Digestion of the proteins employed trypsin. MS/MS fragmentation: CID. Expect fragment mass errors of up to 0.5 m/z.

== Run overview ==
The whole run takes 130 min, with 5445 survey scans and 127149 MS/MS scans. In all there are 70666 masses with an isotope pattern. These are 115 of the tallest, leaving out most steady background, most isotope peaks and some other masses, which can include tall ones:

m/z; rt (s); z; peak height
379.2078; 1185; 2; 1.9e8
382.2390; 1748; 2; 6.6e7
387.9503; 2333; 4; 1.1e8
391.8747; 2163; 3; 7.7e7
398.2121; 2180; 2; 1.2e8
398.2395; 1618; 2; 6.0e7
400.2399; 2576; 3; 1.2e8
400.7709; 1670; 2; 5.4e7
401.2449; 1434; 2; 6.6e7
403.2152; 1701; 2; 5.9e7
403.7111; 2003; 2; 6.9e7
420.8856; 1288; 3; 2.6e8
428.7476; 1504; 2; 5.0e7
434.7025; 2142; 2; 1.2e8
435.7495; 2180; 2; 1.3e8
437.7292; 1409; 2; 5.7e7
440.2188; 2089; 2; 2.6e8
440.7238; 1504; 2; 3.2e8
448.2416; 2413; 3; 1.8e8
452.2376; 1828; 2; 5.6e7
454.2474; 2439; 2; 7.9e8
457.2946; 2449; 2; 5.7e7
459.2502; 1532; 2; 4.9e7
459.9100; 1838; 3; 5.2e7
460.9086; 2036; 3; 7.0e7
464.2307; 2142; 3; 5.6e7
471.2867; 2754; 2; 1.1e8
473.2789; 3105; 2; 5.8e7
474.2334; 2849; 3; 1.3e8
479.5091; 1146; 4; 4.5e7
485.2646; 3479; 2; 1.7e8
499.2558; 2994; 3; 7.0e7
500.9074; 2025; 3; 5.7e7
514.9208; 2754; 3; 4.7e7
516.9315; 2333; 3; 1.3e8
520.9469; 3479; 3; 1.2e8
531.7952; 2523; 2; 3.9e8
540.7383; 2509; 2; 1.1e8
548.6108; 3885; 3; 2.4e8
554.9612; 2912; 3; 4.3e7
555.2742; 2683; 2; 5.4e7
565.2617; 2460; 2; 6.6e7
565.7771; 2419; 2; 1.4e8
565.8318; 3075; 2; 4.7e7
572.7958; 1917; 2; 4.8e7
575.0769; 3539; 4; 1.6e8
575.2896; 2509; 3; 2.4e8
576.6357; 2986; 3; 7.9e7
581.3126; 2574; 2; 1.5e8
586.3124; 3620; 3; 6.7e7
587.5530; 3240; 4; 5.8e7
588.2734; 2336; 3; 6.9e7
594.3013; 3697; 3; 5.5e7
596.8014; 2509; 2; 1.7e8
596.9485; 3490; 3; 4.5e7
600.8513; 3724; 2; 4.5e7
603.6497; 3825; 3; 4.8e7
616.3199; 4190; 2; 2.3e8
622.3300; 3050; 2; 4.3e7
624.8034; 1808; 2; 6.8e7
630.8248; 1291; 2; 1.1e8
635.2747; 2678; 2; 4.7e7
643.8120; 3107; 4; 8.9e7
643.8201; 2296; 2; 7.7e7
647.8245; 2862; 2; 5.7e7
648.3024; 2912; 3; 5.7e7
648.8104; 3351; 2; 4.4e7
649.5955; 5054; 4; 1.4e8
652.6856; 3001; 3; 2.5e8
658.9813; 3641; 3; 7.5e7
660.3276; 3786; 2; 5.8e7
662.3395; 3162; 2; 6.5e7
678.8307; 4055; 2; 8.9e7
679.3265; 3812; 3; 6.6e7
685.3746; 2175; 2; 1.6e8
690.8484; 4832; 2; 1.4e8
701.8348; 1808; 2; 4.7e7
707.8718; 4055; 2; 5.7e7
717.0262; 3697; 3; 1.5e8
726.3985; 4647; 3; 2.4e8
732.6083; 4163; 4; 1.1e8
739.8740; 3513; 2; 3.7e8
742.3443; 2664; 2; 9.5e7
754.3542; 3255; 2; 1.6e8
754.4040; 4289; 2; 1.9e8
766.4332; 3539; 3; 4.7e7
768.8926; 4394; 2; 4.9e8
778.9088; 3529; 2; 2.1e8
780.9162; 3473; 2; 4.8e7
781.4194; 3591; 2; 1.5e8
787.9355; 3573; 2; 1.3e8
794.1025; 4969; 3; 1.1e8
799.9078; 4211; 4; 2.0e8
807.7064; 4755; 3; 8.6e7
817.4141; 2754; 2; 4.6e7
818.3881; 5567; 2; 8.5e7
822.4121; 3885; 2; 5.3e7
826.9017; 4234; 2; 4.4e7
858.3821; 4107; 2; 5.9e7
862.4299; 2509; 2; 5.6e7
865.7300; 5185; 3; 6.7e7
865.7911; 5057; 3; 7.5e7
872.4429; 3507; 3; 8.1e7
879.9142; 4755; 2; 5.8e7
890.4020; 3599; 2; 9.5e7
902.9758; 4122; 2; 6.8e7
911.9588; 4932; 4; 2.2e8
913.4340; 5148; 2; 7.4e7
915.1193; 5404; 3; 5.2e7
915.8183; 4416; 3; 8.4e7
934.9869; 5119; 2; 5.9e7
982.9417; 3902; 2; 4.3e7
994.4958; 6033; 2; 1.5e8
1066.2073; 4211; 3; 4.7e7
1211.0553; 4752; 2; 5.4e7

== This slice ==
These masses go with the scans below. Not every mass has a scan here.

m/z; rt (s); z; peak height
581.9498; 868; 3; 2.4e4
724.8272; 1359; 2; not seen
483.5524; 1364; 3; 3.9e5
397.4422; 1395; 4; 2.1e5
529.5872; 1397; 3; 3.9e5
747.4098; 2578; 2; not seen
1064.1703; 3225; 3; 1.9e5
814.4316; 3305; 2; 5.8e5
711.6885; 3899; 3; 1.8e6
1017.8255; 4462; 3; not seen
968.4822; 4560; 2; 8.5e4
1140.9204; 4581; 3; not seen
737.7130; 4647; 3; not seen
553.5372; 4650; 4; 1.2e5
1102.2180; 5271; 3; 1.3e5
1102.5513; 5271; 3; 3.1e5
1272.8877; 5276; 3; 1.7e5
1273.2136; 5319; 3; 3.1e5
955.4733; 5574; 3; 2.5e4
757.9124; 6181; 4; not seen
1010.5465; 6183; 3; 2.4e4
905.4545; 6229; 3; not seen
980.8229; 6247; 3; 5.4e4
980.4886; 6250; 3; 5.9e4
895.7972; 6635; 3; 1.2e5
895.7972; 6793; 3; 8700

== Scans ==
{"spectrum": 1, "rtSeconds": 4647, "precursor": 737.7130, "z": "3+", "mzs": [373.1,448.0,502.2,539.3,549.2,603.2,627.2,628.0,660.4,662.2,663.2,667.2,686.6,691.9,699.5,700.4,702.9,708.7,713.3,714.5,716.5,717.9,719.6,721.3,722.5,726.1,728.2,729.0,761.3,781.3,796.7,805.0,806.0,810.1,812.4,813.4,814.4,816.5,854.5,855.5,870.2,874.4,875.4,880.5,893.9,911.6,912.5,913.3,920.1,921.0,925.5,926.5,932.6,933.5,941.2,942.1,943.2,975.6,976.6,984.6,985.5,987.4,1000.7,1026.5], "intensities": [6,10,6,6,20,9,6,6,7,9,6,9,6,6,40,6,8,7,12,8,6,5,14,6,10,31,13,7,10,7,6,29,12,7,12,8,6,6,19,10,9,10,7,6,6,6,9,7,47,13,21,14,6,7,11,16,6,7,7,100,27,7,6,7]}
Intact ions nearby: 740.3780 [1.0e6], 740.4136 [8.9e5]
Assigned peaks:
539.3 y4
667.2 y5
781.3 y6
912.5 y7
691.9 y11++
805.0 y13++
854.5 y14++
920.1 y15++
984.6 y16++
699.5 y17+++
373.1 b3
603.2 b5
812.4 b7-NH3
813.4 b7-NH3 iso1
Likeliest peptide: DKEMVLLEIEVMNQLNHR
Match confidence: 0.99

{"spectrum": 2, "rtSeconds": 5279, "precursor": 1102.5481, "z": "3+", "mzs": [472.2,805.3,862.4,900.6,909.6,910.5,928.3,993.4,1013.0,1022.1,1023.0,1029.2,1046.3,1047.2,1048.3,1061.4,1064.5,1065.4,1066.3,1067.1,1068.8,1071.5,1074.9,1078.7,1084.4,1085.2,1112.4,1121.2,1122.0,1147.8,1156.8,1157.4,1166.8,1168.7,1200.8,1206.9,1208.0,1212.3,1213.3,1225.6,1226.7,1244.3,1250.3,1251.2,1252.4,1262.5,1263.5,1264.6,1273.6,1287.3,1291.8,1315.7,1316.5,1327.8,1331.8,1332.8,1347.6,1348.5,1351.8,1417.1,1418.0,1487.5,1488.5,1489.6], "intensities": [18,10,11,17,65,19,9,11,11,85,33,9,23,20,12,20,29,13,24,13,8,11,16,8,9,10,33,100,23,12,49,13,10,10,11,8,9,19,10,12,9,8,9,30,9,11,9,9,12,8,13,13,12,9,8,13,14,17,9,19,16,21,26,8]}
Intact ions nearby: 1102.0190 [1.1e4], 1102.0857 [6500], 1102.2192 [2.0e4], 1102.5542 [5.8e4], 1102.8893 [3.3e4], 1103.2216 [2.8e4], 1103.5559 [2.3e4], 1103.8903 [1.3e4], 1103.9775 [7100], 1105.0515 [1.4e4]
Assigned peaks:
472.2 y4
805.3 y7
862.4 y8
1347.6 y13
909.6 y19++
1022.1 y21++
1121.2 y23++
1156.8 y24++
993.4 b8
1262.5 b11
1487.5 b13
1084.4 b21++
1417.1 b28++
1046.3 b9-H2O
1263.5 b11 iso1
Likeliest peptide: LFSYMYSTAPTPQPGTGGTPLAGFGYGLPISR as its M+1 isotope
Match confidence: 0.90

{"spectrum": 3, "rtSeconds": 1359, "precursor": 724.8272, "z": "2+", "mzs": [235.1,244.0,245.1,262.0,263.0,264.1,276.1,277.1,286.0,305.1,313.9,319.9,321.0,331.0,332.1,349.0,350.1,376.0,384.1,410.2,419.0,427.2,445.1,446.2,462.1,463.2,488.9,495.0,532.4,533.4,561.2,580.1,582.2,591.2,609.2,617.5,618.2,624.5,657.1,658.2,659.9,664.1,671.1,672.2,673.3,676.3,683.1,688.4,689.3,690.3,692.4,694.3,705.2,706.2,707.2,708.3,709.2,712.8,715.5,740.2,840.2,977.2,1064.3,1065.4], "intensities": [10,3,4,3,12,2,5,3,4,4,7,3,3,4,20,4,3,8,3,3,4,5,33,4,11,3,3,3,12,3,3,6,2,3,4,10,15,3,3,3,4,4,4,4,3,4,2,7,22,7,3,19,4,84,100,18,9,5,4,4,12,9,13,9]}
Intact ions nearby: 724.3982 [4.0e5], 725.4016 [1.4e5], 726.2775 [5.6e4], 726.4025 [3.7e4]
Assigned peaks:
262.0 y2
349.0 y3
580.1 y6
709.2 y7
840.2 y8
977.2 y9
1064.3 y10
618.2 y12++
286.0 b3
609.2 b6
740.2 b7
244.0 y2-H2O
245.1 y2-NH3
331.0 y3-H2O
332.1 y3-NH3
591.2 b6-H2O
1065.4 y10 iso1
Likeliest peptide: VDAVSHMESSGSSR
Match confidence: 0.99

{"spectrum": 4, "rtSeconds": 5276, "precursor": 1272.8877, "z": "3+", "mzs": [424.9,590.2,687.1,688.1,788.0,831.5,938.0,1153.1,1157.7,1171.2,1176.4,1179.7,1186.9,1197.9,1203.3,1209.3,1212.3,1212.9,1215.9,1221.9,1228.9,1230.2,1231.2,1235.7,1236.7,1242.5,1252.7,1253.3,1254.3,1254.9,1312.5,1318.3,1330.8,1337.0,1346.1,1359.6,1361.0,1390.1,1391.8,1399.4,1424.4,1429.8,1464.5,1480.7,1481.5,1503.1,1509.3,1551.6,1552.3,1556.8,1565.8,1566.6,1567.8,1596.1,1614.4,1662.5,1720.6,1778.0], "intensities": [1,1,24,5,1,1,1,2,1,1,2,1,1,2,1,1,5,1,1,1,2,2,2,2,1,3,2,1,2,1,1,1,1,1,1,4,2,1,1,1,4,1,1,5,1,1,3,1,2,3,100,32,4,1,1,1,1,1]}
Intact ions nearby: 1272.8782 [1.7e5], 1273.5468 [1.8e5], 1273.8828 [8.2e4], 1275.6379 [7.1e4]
Assigned peaks:
1359.6 b23++
1424.4 b24++
1480.7 b25++
1509.3 b26++
1565.8 b27++
1556.8 b27-H2O++
687.1 y6 or b18+++
Likeliest peptide: FWHDSDAVLGHFSYPDPSQWTDEELGIPPDDED
Match confidence: 0.90

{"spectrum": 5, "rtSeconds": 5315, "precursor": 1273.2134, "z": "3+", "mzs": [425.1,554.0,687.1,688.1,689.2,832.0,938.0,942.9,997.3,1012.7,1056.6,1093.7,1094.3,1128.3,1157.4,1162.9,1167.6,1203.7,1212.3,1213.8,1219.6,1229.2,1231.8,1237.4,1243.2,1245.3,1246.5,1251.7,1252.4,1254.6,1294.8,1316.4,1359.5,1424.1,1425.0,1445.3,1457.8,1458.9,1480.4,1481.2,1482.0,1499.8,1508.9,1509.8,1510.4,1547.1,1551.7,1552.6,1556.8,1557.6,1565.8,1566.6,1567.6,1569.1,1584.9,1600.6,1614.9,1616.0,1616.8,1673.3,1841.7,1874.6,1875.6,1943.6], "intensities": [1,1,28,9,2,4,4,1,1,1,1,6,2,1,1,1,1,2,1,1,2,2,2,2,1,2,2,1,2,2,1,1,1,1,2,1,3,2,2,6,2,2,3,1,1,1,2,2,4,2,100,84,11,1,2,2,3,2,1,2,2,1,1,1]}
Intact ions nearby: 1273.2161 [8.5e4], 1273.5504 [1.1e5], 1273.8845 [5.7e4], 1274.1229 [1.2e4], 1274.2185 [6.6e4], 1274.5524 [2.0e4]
Assigned peaks:
687.1 y6
832.0 b14++
938.0 b16++
1094.3 b19++
1565.8 b27++
1556.8 b27-H2O++
688.1 y6 iso1
Likeliest peptide: FWHDSDAVLGHFSYPDPSQWTDEELGIPPDDED as its M+1 isotope
Match confidence: 0.90

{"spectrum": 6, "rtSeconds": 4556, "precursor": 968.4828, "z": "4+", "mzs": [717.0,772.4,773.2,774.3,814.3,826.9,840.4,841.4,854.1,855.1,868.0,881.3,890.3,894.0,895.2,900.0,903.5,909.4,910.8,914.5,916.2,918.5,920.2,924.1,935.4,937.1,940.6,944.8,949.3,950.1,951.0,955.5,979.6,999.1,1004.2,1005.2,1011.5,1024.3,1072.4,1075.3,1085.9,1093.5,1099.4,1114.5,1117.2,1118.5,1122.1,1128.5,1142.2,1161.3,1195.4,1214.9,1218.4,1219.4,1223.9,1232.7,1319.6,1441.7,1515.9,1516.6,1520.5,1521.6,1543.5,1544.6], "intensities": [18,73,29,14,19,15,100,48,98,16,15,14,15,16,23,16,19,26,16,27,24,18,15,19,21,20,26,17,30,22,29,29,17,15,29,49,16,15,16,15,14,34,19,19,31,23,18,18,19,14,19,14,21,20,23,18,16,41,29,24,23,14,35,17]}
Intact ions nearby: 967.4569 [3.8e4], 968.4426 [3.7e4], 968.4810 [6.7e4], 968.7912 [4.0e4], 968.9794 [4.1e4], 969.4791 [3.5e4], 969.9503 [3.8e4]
Assigned peaks:
840.4 y8
1232.7 y12
1072.4 y21++
935.4 b9
1093.5 b22++
1319.6 b26++
1515.9 b30++
1128.5 y11-NH3
900.0 b18++ or y17++
841.4 y8 iso1
Likeliest peptide: AEFASAC(cam)TPGLHVDLSAAGSEIKPEVSSSMPAAVDVLR as its M+1 isotope
Match confidence: 0.40
Not ruled out: none of these [0.60]

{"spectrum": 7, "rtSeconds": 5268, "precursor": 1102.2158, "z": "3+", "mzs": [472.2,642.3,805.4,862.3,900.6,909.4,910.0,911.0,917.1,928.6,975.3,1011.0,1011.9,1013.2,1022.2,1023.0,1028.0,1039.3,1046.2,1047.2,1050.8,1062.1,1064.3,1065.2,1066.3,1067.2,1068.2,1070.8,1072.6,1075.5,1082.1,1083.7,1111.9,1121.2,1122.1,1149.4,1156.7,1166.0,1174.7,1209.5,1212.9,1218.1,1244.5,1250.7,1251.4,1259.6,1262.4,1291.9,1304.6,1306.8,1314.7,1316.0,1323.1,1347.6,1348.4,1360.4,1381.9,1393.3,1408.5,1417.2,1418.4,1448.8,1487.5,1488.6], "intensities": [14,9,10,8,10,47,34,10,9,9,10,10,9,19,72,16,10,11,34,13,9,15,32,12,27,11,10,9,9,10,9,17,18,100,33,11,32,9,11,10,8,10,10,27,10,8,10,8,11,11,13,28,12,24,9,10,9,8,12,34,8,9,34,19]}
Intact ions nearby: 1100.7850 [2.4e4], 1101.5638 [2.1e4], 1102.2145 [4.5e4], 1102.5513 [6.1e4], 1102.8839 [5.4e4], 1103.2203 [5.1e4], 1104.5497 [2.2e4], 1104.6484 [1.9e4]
Assigned peaks:
472.2 y4
642.3 y6
805.4 y7
862.3 y8
1347.6 y13
1448.8 y14
909.4 y19++
1022.2 y21++
1072.6 y22++
1121.2 y23++
1156.7 y24++
1064.3 b9
1262.4 b11
1487.5 b13
1028.0 b20++
1360.4 b27++
1417.2 b28++
975.3 b8-H2O
1244.5 b11-H2O
1075.5 b21-H2O++
1212.9 b24-H2O++
1250.7 y26++ or b25++
1323.1 b26-H2O++ or y27-H2O++
1065.2 b9 iso1
1488.6 b13 iso1
Likeliest peptide: LFSYMYSTAPTPQPGTGGTPLAGFGYGLPISR
Match confidence: 0.90

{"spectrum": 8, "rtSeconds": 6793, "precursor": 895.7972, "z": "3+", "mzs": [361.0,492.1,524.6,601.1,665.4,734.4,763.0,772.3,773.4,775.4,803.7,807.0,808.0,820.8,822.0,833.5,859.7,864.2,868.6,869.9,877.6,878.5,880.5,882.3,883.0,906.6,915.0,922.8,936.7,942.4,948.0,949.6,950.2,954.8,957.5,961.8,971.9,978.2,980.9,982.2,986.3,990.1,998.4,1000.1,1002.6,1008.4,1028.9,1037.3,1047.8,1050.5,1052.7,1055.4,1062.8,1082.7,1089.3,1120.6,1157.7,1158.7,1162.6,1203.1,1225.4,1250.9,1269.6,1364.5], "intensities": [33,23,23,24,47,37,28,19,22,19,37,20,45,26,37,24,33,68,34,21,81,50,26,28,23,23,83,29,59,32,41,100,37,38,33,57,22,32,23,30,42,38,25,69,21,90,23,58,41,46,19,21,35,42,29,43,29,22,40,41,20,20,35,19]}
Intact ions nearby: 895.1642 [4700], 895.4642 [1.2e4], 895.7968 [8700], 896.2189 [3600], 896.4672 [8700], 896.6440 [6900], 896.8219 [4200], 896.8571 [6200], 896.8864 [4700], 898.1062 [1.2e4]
Assigned peaks:
361.0 y3
492.1 y4
734.4 y6
1225.4 y11
1269.6 y24++
772.3 b7
998.4 b9
1162.6 b22++
1062.8 y20++ or y10
Likeliest peptide: FNIQGLVIIGGFEAYTGGLELMEGR as its M+1 isotope
Match confidence: 0.50
Not ruled out: none of these [0.50]

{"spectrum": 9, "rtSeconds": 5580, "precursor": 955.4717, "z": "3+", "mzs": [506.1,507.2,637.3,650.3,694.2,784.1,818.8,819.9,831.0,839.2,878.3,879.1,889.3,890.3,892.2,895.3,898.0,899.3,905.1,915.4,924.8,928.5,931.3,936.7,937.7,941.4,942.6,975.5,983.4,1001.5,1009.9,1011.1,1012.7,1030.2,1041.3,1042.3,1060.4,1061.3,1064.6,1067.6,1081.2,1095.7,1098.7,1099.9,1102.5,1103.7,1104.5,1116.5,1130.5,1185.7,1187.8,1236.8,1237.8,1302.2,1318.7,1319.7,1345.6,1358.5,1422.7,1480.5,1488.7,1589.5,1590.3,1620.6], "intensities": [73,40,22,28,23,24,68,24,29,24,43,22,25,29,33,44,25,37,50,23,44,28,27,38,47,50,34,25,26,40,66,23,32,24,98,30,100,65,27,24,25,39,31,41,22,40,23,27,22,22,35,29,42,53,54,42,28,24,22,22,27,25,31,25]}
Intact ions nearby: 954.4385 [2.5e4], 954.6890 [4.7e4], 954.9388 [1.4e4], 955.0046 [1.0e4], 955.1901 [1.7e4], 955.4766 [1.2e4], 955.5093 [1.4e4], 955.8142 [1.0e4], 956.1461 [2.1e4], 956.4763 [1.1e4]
Assigned peaks:
931.3 y7
1116.5 y9
839.2 y15++
637.3 b12++
1081.2 b21++
1345.6 b25++
Likeliest peptide: GNLEMTLASRLSTSANTGQIDDRQER as its M+1 isotope
Match confidence: 0.40
Not ruled out: none of these [0.60]

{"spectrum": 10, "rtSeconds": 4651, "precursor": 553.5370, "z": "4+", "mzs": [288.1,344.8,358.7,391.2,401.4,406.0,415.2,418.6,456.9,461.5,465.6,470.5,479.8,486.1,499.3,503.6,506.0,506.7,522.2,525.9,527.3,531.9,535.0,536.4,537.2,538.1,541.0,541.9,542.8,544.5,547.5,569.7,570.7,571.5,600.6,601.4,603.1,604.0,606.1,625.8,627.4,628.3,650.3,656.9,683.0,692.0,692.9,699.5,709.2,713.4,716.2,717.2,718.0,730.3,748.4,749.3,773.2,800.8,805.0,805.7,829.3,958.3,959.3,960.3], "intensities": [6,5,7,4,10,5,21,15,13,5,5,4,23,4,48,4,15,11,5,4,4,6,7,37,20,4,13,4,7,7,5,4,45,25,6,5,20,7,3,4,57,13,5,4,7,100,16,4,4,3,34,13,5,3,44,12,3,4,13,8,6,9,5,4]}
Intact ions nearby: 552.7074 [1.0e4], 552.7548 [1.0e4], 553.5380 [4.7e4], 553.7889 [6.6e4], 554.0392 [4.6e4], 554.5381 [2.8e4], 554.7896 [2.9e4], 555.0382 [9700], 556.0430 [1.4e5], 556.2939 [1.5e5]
The same neutral mass as scan 1, at another charge and at about the same time. Shared peaks include scan 1's b5, y11++ and y13++.
Assigned peaks:
456.9 y7++
570.7 y9++
627.4 y10++
418.6 y10+++
692.0 y11++
748.4 y12++
499.3 y12+++
805.0 y13++
603.1 b5
716.2 b6
829.3 b7
415.2 b7++
958.3 b8
479.8 b8++
536.4 b9++
600.6 b10++
486.1 b4-H2O
604.0 b5 iso1
717.2 b6 iso1
959.3 b8 iso1
Likeliest peptide: DKEMVLLEIEVMNQLNHR
Match confidence: 0.99

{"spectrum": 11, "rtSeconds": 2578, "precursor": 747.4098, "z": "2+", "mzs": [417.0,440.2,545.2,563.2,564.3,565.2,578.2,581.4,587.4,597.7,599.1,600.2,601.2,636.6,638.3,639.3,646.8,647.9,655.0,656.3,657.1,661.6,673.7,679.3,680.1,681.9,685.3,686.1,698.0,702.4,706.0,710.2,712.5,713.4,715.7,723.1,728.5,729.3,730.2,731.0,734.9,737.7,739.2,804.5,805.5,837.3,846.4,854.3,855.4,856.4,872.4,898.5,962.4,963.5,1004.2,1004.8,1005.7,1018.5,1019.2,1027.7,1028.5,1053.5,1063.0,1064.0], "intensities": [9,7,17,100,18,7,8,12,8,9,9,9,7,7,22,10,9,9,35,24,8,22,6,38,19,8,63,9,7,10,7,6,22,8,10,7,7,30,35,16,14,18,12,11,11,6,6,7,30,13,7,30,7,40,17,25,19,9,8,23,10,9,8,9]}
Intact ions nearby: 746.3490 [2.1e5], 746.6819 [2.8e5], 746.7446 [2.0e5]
Assigned peaks:
638.3 y6
563.2 y11++
655.0 y13++
855.4 b9
837.3 b9-H2O
1053.5 y10 or b11
737.7 precursor-H2O++
639.3 y6 iso1
856.4 b9 iso1
Likeliest peptide: ALPSASTQVPTPPAR as its M+1 isotope
Match confidence: 0.40
Not ruled out: none of these [0.60]

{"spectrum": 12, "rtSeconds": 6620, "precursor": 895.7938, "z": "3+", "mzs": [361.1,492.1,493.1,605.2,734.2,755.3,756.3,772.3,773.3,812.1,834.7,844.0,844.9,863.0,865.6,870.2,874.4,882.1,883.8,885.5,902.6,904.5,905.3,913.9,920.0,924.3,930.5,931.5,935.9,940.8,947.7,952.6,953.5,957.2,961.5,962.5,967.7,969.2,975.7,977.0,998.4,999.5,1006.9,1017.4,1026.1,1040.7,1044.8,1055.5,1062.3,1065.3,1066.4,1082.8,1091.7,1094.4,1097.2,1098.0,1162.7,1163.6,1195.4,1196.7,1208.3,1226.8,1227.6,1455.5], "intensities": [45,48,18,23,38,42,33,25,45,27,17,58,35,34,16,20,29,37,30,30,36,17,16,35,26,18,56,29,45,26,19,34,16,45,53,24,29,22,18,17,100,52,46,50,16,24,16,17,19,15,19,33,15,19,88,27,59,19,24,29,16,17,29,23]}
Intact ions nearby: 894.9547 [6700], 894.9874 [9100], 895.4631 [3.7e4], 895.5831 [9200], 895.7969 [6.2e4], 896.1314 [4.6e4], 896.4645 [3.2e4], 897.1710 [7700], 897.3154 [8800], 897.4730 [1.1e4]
Assigned peaks:
361.1 y3
492.1 y4
605.2 y5
734.2 y6
904.5 y8
961.5 y9
1062.3 y10
844.0 y16++
957.2 y18++
1006.9 y19++
1091.7 y21++
773.3 b7
863.0 b16++
920.0 b18++
1227.6 b23++
755.3 b7-H2O
493.1 y4 iso1
962.5 y9 iso1
Likeliest peptide: FN(deam)IQGLVIIGGFEAYTGGLELMEGR
Match confidence: 0.25
Not ruled out: FNIQ(deam)GLVIIGGFEAYTGGLELMEGR [0.10]; none of these [0.65]

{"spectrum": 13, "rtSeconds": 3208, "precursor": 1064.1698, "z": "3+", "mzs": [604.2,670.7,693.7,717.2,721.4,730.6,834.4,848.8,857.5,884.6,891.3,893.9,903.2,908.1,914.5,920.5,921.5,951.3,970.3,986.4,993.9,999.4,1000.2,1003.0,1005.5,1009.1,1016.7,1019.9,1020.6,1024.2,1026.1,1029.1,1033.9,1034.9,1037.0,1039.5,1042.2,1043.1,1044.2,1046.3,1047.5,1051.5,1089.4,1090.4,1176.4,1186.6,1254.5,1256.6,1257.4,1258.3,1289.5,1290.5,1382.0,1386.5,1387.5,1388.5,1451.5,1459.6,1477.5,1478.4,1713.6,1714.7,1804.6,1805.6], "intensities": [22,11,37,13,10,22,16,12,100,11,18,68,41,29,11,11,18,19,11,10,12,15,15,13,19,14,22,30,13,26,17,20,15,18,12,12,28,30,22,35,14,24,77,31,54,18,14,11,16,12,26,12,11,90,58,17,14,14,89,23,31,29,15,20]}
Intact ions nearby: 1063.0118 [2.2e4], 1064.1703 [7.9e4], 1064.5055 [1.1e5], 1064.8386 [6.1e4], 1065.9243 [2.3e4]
Assigned peaks:
604.2 y5
717.2 y6
891.3 y8
1386.5 y13
693.7 y13++
1713.6 y16
857.5 y16++
908.1 y17++
1477.5 b15
1804.6 b18
903.2 b18++
1451.5 b29++
893.9 b18-H2O++
951.3 b19++ or y18++
1051.5 y20++ or b21++
1089.4 y10 or b11
1176.4 y11 or b12
1289.5 y12 or b13
1387.5 y13 iso1
1478.4 b15 iso1
1714.7 y16 iso1
1805.6 b18 iso1
Likeliest peptide: RSN(deam)SVDTGPSSSLSTPTEPLSPTSSLGEERN
Match confidence: 0.30
Not ruled out: R(cit)SNSVDTGPSSSLSTPTEPLSPTSSLGEERN [0.10]; none of these [0.60]

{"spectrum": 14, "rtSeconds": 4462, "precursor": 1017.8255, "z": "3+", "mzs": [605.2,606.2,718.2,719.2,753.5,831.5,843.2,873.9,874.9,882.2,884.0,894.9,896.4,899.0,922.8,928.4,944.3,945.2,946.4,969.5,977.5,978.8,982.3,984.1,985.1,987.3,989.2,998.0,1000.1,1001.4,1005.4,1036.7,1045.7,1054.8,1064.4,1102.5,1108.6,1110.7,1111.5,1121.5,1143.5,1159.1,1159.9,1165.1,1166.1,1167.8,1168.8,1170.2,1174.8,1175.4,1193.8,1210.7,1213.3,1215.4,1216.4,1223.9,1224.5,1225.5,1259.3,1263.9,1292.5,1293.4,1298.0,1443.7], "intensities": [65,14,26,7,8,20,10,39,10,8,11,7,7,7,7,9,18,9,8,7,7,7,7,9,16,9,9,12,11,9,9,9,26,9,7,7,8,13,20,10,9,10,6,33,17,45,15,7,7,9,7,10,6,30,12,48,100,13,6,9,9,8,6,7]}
Assigned peaks:
605.2 y5
718.2 y6
831.5 y7
944.3 y8
1054.8 b20++
1111.5 b21++
1167.8 b22++
1224.5 b23++
1443.7 y13-NH3
606.2 y5 iso1
719.2 y6 iso1
945.2 y8 iso1
Likeliest peptide: DGVHDIPEDAQLETAENSSVIIIPECTR
Match confidence: 0.90

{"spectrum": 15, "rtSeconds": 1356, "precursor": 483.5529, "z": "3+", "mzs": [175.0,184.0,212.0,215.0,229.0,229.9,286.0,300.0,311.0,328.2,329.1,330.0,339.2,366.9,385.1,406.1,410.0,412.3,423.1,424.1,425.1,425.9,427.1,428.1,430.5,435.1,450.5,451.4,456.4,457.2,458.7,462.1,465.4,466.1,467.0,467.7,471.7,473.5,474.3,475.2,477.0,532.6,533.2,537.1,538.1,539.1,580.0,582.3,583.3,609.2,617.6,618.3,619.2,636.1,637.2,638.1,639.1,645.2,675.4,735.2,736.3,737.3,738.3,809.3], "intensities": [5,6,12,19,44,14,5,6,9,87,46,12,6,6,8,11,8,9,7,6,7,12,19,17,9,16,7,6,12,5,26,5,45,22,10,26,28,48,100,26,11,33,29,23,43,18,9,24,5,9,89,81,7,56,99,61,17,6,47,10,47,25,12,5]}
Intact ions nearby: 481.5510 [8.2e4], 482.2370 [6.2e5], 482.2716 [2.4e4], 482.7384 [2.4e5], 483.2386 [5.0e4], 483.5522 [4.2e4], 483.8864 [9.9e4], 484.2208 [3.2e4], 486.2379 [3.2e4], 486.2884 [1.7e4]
Assigned peaks:
406.1 y4
532.6 y10++
582.3 y11++
617.6 y12++
675.4 y13++
215.0 b2
286.0 b3
385.1 b4
609.2 b6
435.1 b8++
Likeliest peptide: VDAVSHMESSGSSR
Match confidence: 0.95

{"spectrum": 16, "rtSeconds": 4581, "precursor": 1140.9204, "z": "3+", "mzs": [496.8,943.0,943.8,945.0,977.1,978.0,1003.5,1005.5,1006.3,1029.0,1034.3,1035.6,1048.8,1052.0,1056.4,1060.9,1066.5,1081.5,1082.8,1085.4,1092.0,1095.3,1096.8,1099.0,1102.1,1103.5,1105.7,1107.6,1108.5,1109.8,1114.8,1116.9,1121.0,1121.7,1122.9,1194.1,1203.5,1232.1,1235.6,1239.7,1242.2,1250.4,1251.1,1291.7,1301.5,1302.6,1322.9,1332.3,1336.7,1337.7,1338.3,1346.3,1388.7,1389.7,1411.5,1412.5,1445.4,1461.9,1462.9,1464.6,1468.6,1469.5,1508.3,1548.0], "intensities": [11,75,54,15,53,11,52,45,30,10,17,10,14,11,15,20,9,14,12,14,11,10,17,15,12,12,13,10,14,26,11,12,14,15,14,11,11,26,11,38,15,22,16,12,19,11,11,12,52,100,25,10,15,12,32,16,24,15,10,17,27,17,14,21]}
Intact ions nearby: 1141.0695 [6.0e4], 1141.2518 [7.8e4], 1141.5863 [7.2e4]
Assigned peaks:
1034.3 y10
1301.5 y13
1388.7 y14
977.1 y19++
1005.5 y20++
1203.5 y24++
1232.1 y25++
1332.3 y27++
1445.4 y29++
1411.5 b14
1468.6 b15
1194.1 b24++
1250.4 b25++
1095.3 b11-NH3
1302.6 y13 iso1
1389.7 y14 iso1
1412.5 b14 iso1
1469.5 b15 iso1
Likeliest peptide: RGC(cam)GTPEAEGPLSVGPPPC(cam)LSPGLLGPLPTPSPR
Match confidence: 0.90

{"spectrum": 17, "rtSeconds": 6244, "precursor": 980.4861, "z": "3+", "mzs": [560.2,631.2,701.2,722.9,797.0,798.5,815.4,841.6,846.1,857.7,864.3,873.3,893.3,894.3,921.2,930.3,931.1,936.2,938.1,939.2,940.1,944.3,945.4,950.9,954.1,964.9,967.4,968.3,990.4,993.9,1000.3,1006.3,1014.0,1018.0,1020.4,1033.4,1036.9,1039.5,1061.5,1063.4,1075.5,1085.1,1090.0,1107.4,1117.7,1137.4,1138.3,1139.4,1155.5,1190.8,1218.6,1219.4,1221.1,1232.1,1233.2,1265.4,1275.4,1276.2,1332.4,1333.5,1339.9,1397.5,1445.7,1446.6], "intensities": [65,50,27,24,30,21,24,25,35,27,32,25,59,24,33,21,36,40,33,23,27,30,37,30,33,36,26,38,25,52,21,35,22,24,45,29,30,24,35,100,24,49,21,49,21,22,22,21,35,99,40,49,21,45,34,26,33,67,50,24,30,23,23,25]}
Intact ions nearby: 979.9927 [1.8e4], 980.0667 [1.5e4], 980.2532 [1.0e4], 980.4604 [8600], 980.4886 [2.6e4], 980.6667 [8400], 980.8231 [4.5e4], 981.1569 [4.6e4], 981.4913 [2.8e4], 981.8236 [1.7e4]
Assigned peaks:
560.2 y5
631.2 y6
893.3 y8
1006.3 y9
1137.4 y10
1265.4 y11
1063.4 y19++
701.2 b6
815.4 b7
1332.4 b12
1445.7 b13
967.4 b17++
1155.5 b20++
1190.8 b21++
1219.4 b22++
1275.4 b23++
1339.9 b24++
1397.5 b25++
894.3 y8 iso1
1333.5 b12 iso1
1446.6 b13 iso1
Likeliest peptide: LLTMEINPDYAAITQQMLDFAGLQDK
Match confidence: 0.90

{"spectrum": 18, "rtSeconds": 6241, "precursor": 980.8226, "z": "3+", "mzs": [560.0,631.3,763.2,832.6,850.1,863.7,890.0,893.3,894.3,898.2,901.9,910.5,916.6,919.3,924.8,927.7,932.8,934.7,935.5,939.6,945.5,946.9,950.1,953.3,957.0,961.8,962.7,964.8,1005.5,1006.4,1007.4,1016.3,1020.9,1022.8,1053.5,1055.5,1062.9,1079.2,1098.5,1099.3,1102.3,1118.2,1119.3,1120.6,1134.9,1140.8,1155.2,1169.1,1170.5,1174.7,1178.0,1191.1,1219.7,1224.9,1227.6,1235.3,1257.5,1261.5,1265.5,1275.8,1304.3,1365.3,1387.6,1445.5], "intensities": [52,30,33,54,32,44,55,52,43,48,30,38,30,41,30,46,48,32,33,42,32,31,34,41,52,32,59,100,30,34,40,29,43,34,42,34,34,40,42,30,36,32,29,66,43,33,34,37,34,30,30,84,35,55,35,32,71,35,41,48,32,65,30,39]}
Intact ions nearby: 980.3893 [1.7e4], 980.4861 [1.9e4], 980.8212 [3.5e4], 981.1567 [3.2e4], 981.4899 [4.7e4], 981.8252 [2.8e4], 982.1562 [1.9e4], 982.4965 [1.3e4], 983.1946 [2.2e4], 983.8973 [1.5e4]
Assigned peaks:
560.0 y5
631.3 y6
893.3 y8
1006.4 y9
1265.5 y11
957.0 y17++
1062.9 y19++
1261.5 b11
901.9 b16++
1155.2 b20++
1275.8 b23++
Likeliest peptide: LLTMEINPDYAAITQQMLDFAGLQDK as its M+1 isotope
Match confidence: 0.75
Not ruled out: none of these [0.25]

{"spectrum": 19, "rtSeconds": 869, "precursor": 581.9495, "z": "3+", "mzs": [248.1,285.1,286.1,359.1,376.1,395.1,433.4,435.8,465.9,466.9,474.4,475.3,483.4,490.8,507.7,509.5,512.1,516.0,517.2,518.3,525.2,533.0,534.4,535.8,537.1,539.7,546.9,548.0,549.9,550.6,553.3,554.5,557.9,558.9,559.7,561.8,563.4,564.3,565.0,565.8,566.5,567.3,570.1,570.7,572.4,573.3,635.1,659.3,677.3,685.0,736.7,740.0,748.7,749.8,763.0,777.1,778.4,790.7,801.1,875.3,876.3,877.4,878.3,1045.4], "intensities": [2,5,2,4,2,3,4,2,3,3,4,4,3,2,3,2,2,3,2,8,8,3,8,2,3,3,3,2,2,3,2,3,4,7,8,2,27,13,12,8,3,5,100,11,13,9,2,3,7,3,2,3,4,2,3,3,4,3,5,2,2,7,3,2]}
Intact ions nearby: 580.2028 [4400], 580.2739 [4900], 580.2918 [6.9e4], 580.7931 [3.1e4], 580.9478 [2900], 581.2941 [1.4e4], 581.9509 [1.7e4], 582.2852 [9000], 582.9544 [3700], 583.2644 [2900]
Assigned peaks:
248.1 y2
376.1 y3
778.4 y7
490.8 y9++
572.4 b6-H2O
Likeliest peptide: RDGSSSSSTTTTTVQTK
Match confidence: 0.99

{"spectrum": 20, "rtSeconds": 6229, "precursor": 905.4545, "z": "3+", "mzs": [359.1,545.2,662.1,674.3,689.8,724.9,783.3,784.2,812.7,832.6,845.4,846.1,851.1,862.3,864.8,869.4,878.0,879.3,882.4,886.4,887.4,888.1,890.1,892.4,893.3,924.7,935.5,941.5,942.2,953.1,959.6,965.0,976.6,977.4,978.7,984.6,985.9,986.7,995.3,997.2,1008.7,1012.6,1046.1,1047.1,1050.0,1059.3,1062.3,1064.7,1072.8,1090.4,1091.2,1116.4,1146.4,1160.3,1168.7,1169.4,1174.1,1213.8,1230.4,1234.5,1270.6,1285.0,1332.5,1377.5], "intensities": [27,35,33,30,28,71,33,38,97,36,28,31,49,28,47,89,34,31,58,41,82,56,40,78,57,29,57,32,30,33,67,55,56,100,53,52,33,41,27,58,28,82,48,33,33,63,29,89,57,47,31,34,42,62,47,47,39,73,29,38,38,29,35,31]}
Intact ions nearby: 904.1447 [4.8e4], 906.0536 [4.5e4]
Assigned peaks:
359.1 y3
545.2 y5
674.3 y6
862.3 y8
977.4 y9
1090.4 y10
1230.4 b11
689.8 b12++
812.7 b14++
869.4 b15++
1213.8 b22++
1270.6 b23++
845.4 y8-NH3
1091.2 y10 iso1
Likeliest peptide: AIAFQDC(cam)PVDLFFVLDTSESVALR as its M+1 isotope
Match confidence: 0.80
Not ruled out: AIAFQ(deam)DC(cam)PVDLFFVLDTSESVALR [0.10]; none of these [0.10]

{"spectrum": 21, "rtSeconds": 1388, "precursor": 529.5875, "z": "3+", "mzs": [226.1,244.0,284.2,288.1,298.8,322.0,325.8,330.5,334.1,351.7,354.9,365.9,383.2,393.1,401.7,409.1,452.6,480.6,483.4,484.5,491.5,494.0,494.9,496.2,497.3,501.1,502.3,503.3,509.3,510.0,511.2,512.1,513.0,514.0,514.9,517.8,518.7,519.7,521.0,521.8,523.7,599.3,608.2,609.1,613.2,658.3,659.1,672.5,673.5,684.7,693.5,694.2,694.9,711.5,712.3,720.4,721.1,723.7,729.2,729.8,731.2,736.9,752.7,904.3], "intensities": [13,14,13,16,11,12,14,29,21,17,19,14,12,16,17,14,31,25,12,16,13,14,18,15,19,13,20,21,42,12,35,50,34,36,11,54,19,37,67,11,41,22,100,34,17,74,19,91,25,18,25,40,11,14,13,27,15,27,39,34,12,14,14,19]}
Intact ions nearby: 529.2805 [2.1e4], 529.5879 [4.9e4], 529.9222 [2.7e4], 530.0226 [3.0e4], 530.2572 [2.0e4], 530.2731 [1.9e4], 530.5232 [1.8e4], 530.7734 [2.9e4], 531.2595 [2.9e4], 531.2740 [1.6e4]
Assigned peaks:
409.1 y7++
904.3 y8
452.6 y8++
503.3 y9++
608.2 y11++
672.5 y12++
736.9 y13++
244.0 b2
501.1 b9++
721.1 b13++
523.7 precursor-H2O+++
Likeliest peptide: NEKPLTSDDHCSLK
Match confidence: 0.99

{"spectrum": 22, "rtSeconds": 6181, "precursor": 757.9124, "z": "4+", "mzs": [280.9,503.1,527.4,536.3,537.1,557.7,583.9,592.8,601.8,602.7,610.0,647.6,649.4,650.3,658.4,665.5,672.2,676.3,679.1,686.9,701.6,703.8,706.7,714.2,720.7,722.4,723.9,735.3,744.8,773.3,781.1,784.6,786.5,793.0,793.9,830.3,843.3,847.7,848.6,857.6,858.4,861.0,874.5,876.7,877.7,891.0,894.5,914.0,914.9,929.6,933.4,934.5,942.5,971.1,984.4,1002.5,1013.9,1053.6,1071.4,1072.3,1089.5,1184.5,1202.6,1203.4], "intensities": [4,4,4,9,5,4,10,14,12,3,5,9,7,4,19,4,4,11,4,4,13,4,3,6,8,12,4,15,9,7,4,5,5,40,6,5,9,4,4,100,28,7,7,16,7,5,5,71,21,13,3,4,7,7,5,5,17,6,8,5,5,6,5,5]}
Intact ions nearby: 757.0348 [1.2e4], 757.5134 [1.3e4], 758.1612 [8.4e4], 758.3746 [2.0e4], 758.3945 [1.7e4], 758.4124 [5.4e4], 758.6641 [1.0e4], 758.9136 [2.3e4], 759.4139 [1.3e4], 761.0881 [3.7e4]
Assigned peaks:
735.3 y12++
793.0 y13++
857.6 y14++
914.0 y15++
647.6 y16+++
1013.9 y17++
929.6 y23+++
1002.5 b8
1089.5 b9
1202.6 b10
601.8 b10++
658.4 b11++
1203.4 b10 iso1
Likeliest peptide: ELFLKEEISLLEDLNQVIENRLENK
Match confidence: 0.99

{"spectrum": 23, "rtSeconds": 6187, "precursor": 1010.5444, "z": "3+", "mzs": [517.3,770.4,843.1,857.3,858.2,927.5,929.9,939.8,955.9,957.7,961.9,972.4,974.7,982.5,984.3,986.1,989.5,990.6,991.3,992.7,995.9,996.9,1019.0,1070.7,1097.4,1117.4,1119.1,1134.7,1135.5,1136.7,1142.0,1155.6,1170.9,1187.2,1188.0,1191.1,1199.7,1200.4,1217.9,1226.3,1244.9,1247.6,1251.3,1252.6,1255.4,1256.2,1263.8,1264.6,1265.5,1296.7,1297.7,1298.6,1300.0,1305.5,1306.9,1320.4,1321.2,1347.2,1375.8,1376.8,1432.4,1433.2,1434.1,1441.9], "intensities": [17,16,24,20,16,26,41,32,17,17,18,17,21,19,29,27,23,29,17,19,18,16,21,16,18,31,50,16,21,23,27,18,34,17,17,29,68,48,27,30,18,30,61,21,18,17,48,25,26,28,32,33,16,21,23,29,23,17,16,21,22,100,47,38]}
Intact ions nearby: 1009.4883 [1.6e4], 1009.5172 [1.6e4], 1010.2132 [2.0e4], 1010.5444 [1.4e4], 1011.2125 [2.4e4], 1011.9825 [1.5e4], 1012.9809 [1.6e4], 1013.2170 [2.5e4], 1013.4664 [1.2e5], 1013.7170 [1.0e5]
Assigned peaks:
857.3 y14++
1070.7 y18++
1135.5 y19++
1199.7 y20++
929.9 y23+++
1441.9 b24++
1297.7 b11-H2O
1375.8 b23-H2O++
843.1 y21+++ or b21+++
1263.8 y21++ or b21++
1320.4 y22++ or b22++
Likeliest peptide: ELFLKEEISLLEDLNQVIENRLENK as its M+1 isotope
Match confidence: 0.40
Not ruled out: none of these [0.60]

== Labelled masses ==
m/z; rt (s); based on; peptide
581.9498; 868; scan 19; RDGSSSSSTTTTTVQTK
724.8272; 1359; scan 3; VDAVSHMESSGSSR
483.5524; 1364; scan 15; VDAVSHMESSGSSR
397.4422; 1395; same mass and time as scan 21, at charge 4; NEKPLTSDDHCSLK
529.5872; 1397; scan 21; NEKPLTSDDHCSLK
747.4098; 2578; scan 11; ALPSASTQVPTPPAR as its M+1 isotope (only a guess)
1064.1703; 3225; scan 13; RSN(deam)SVDTGPSSSLSTPTEPLSPTSSLGEERN (only a guess)
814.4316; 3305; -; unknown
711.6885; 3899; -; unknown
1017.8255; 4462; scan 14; DGVHDIPEDAQLETAENSSVIIIPECTR
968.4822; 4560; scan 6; AEFASAC(cam)TPGLHVDLSAAGSEIKPEVSSSMPAAVDVLR as its M+1 isotope (only a guess)
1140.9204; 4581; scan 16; RGC(cam)GTPEAEGPLSVGPPPC(cam)LSPGLLGPLPTPSPR
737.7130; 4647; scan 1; DKEMVLLEIEVMNQLNHR
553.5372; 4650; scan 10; DKEMVLLEIEVMNQLNHR
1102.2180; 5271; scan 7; LFSYMYSTAPTPQPGTGGTPLAGFGYGLPISR
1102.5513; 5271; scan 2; LFSYMYSTAPTPQPGTGGTPLAGFGYGLPISR as its M+1 isotope
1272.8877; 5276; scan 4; FWHDSDAVLGHFSYPDPSQWTDEELGIPPDDED
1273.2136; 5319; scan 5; FWHDSDAVLGHFSYPDPSQWTDEELGIPPDDED as its M+1 isotope
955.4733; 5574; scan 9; GNLEMTLASRLSTSANTGQIDDRQER as its M+1 isotope (only a guess)
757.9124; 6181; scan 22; ELFLKEEISLLEDLNQVIENRLENK
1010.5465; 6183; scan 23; ELFLKEEISLLEDLNQVIENRLENK as its M+1 isotope (only a guess)
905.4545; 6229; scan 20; AIAFQDC(cam)PVDLFFVLDTSESVALR as its M+1 isotope (uncertain)
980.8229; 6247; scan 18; LLTMEINPDYAAITQQMLDFAGLQDK as its M+1 isotope (uncertain)
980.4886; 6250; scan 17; LLTMEINPDYAAITQQMLDFAGLQDK
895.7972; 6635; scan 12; FN(deam)IQGLVIIGGFEAYTGGLELMEGR (only a guess)
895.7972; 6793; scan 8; FNIQGLVIIGGFEAYTGGLELMEGR as its M+1 isotope (uncertain)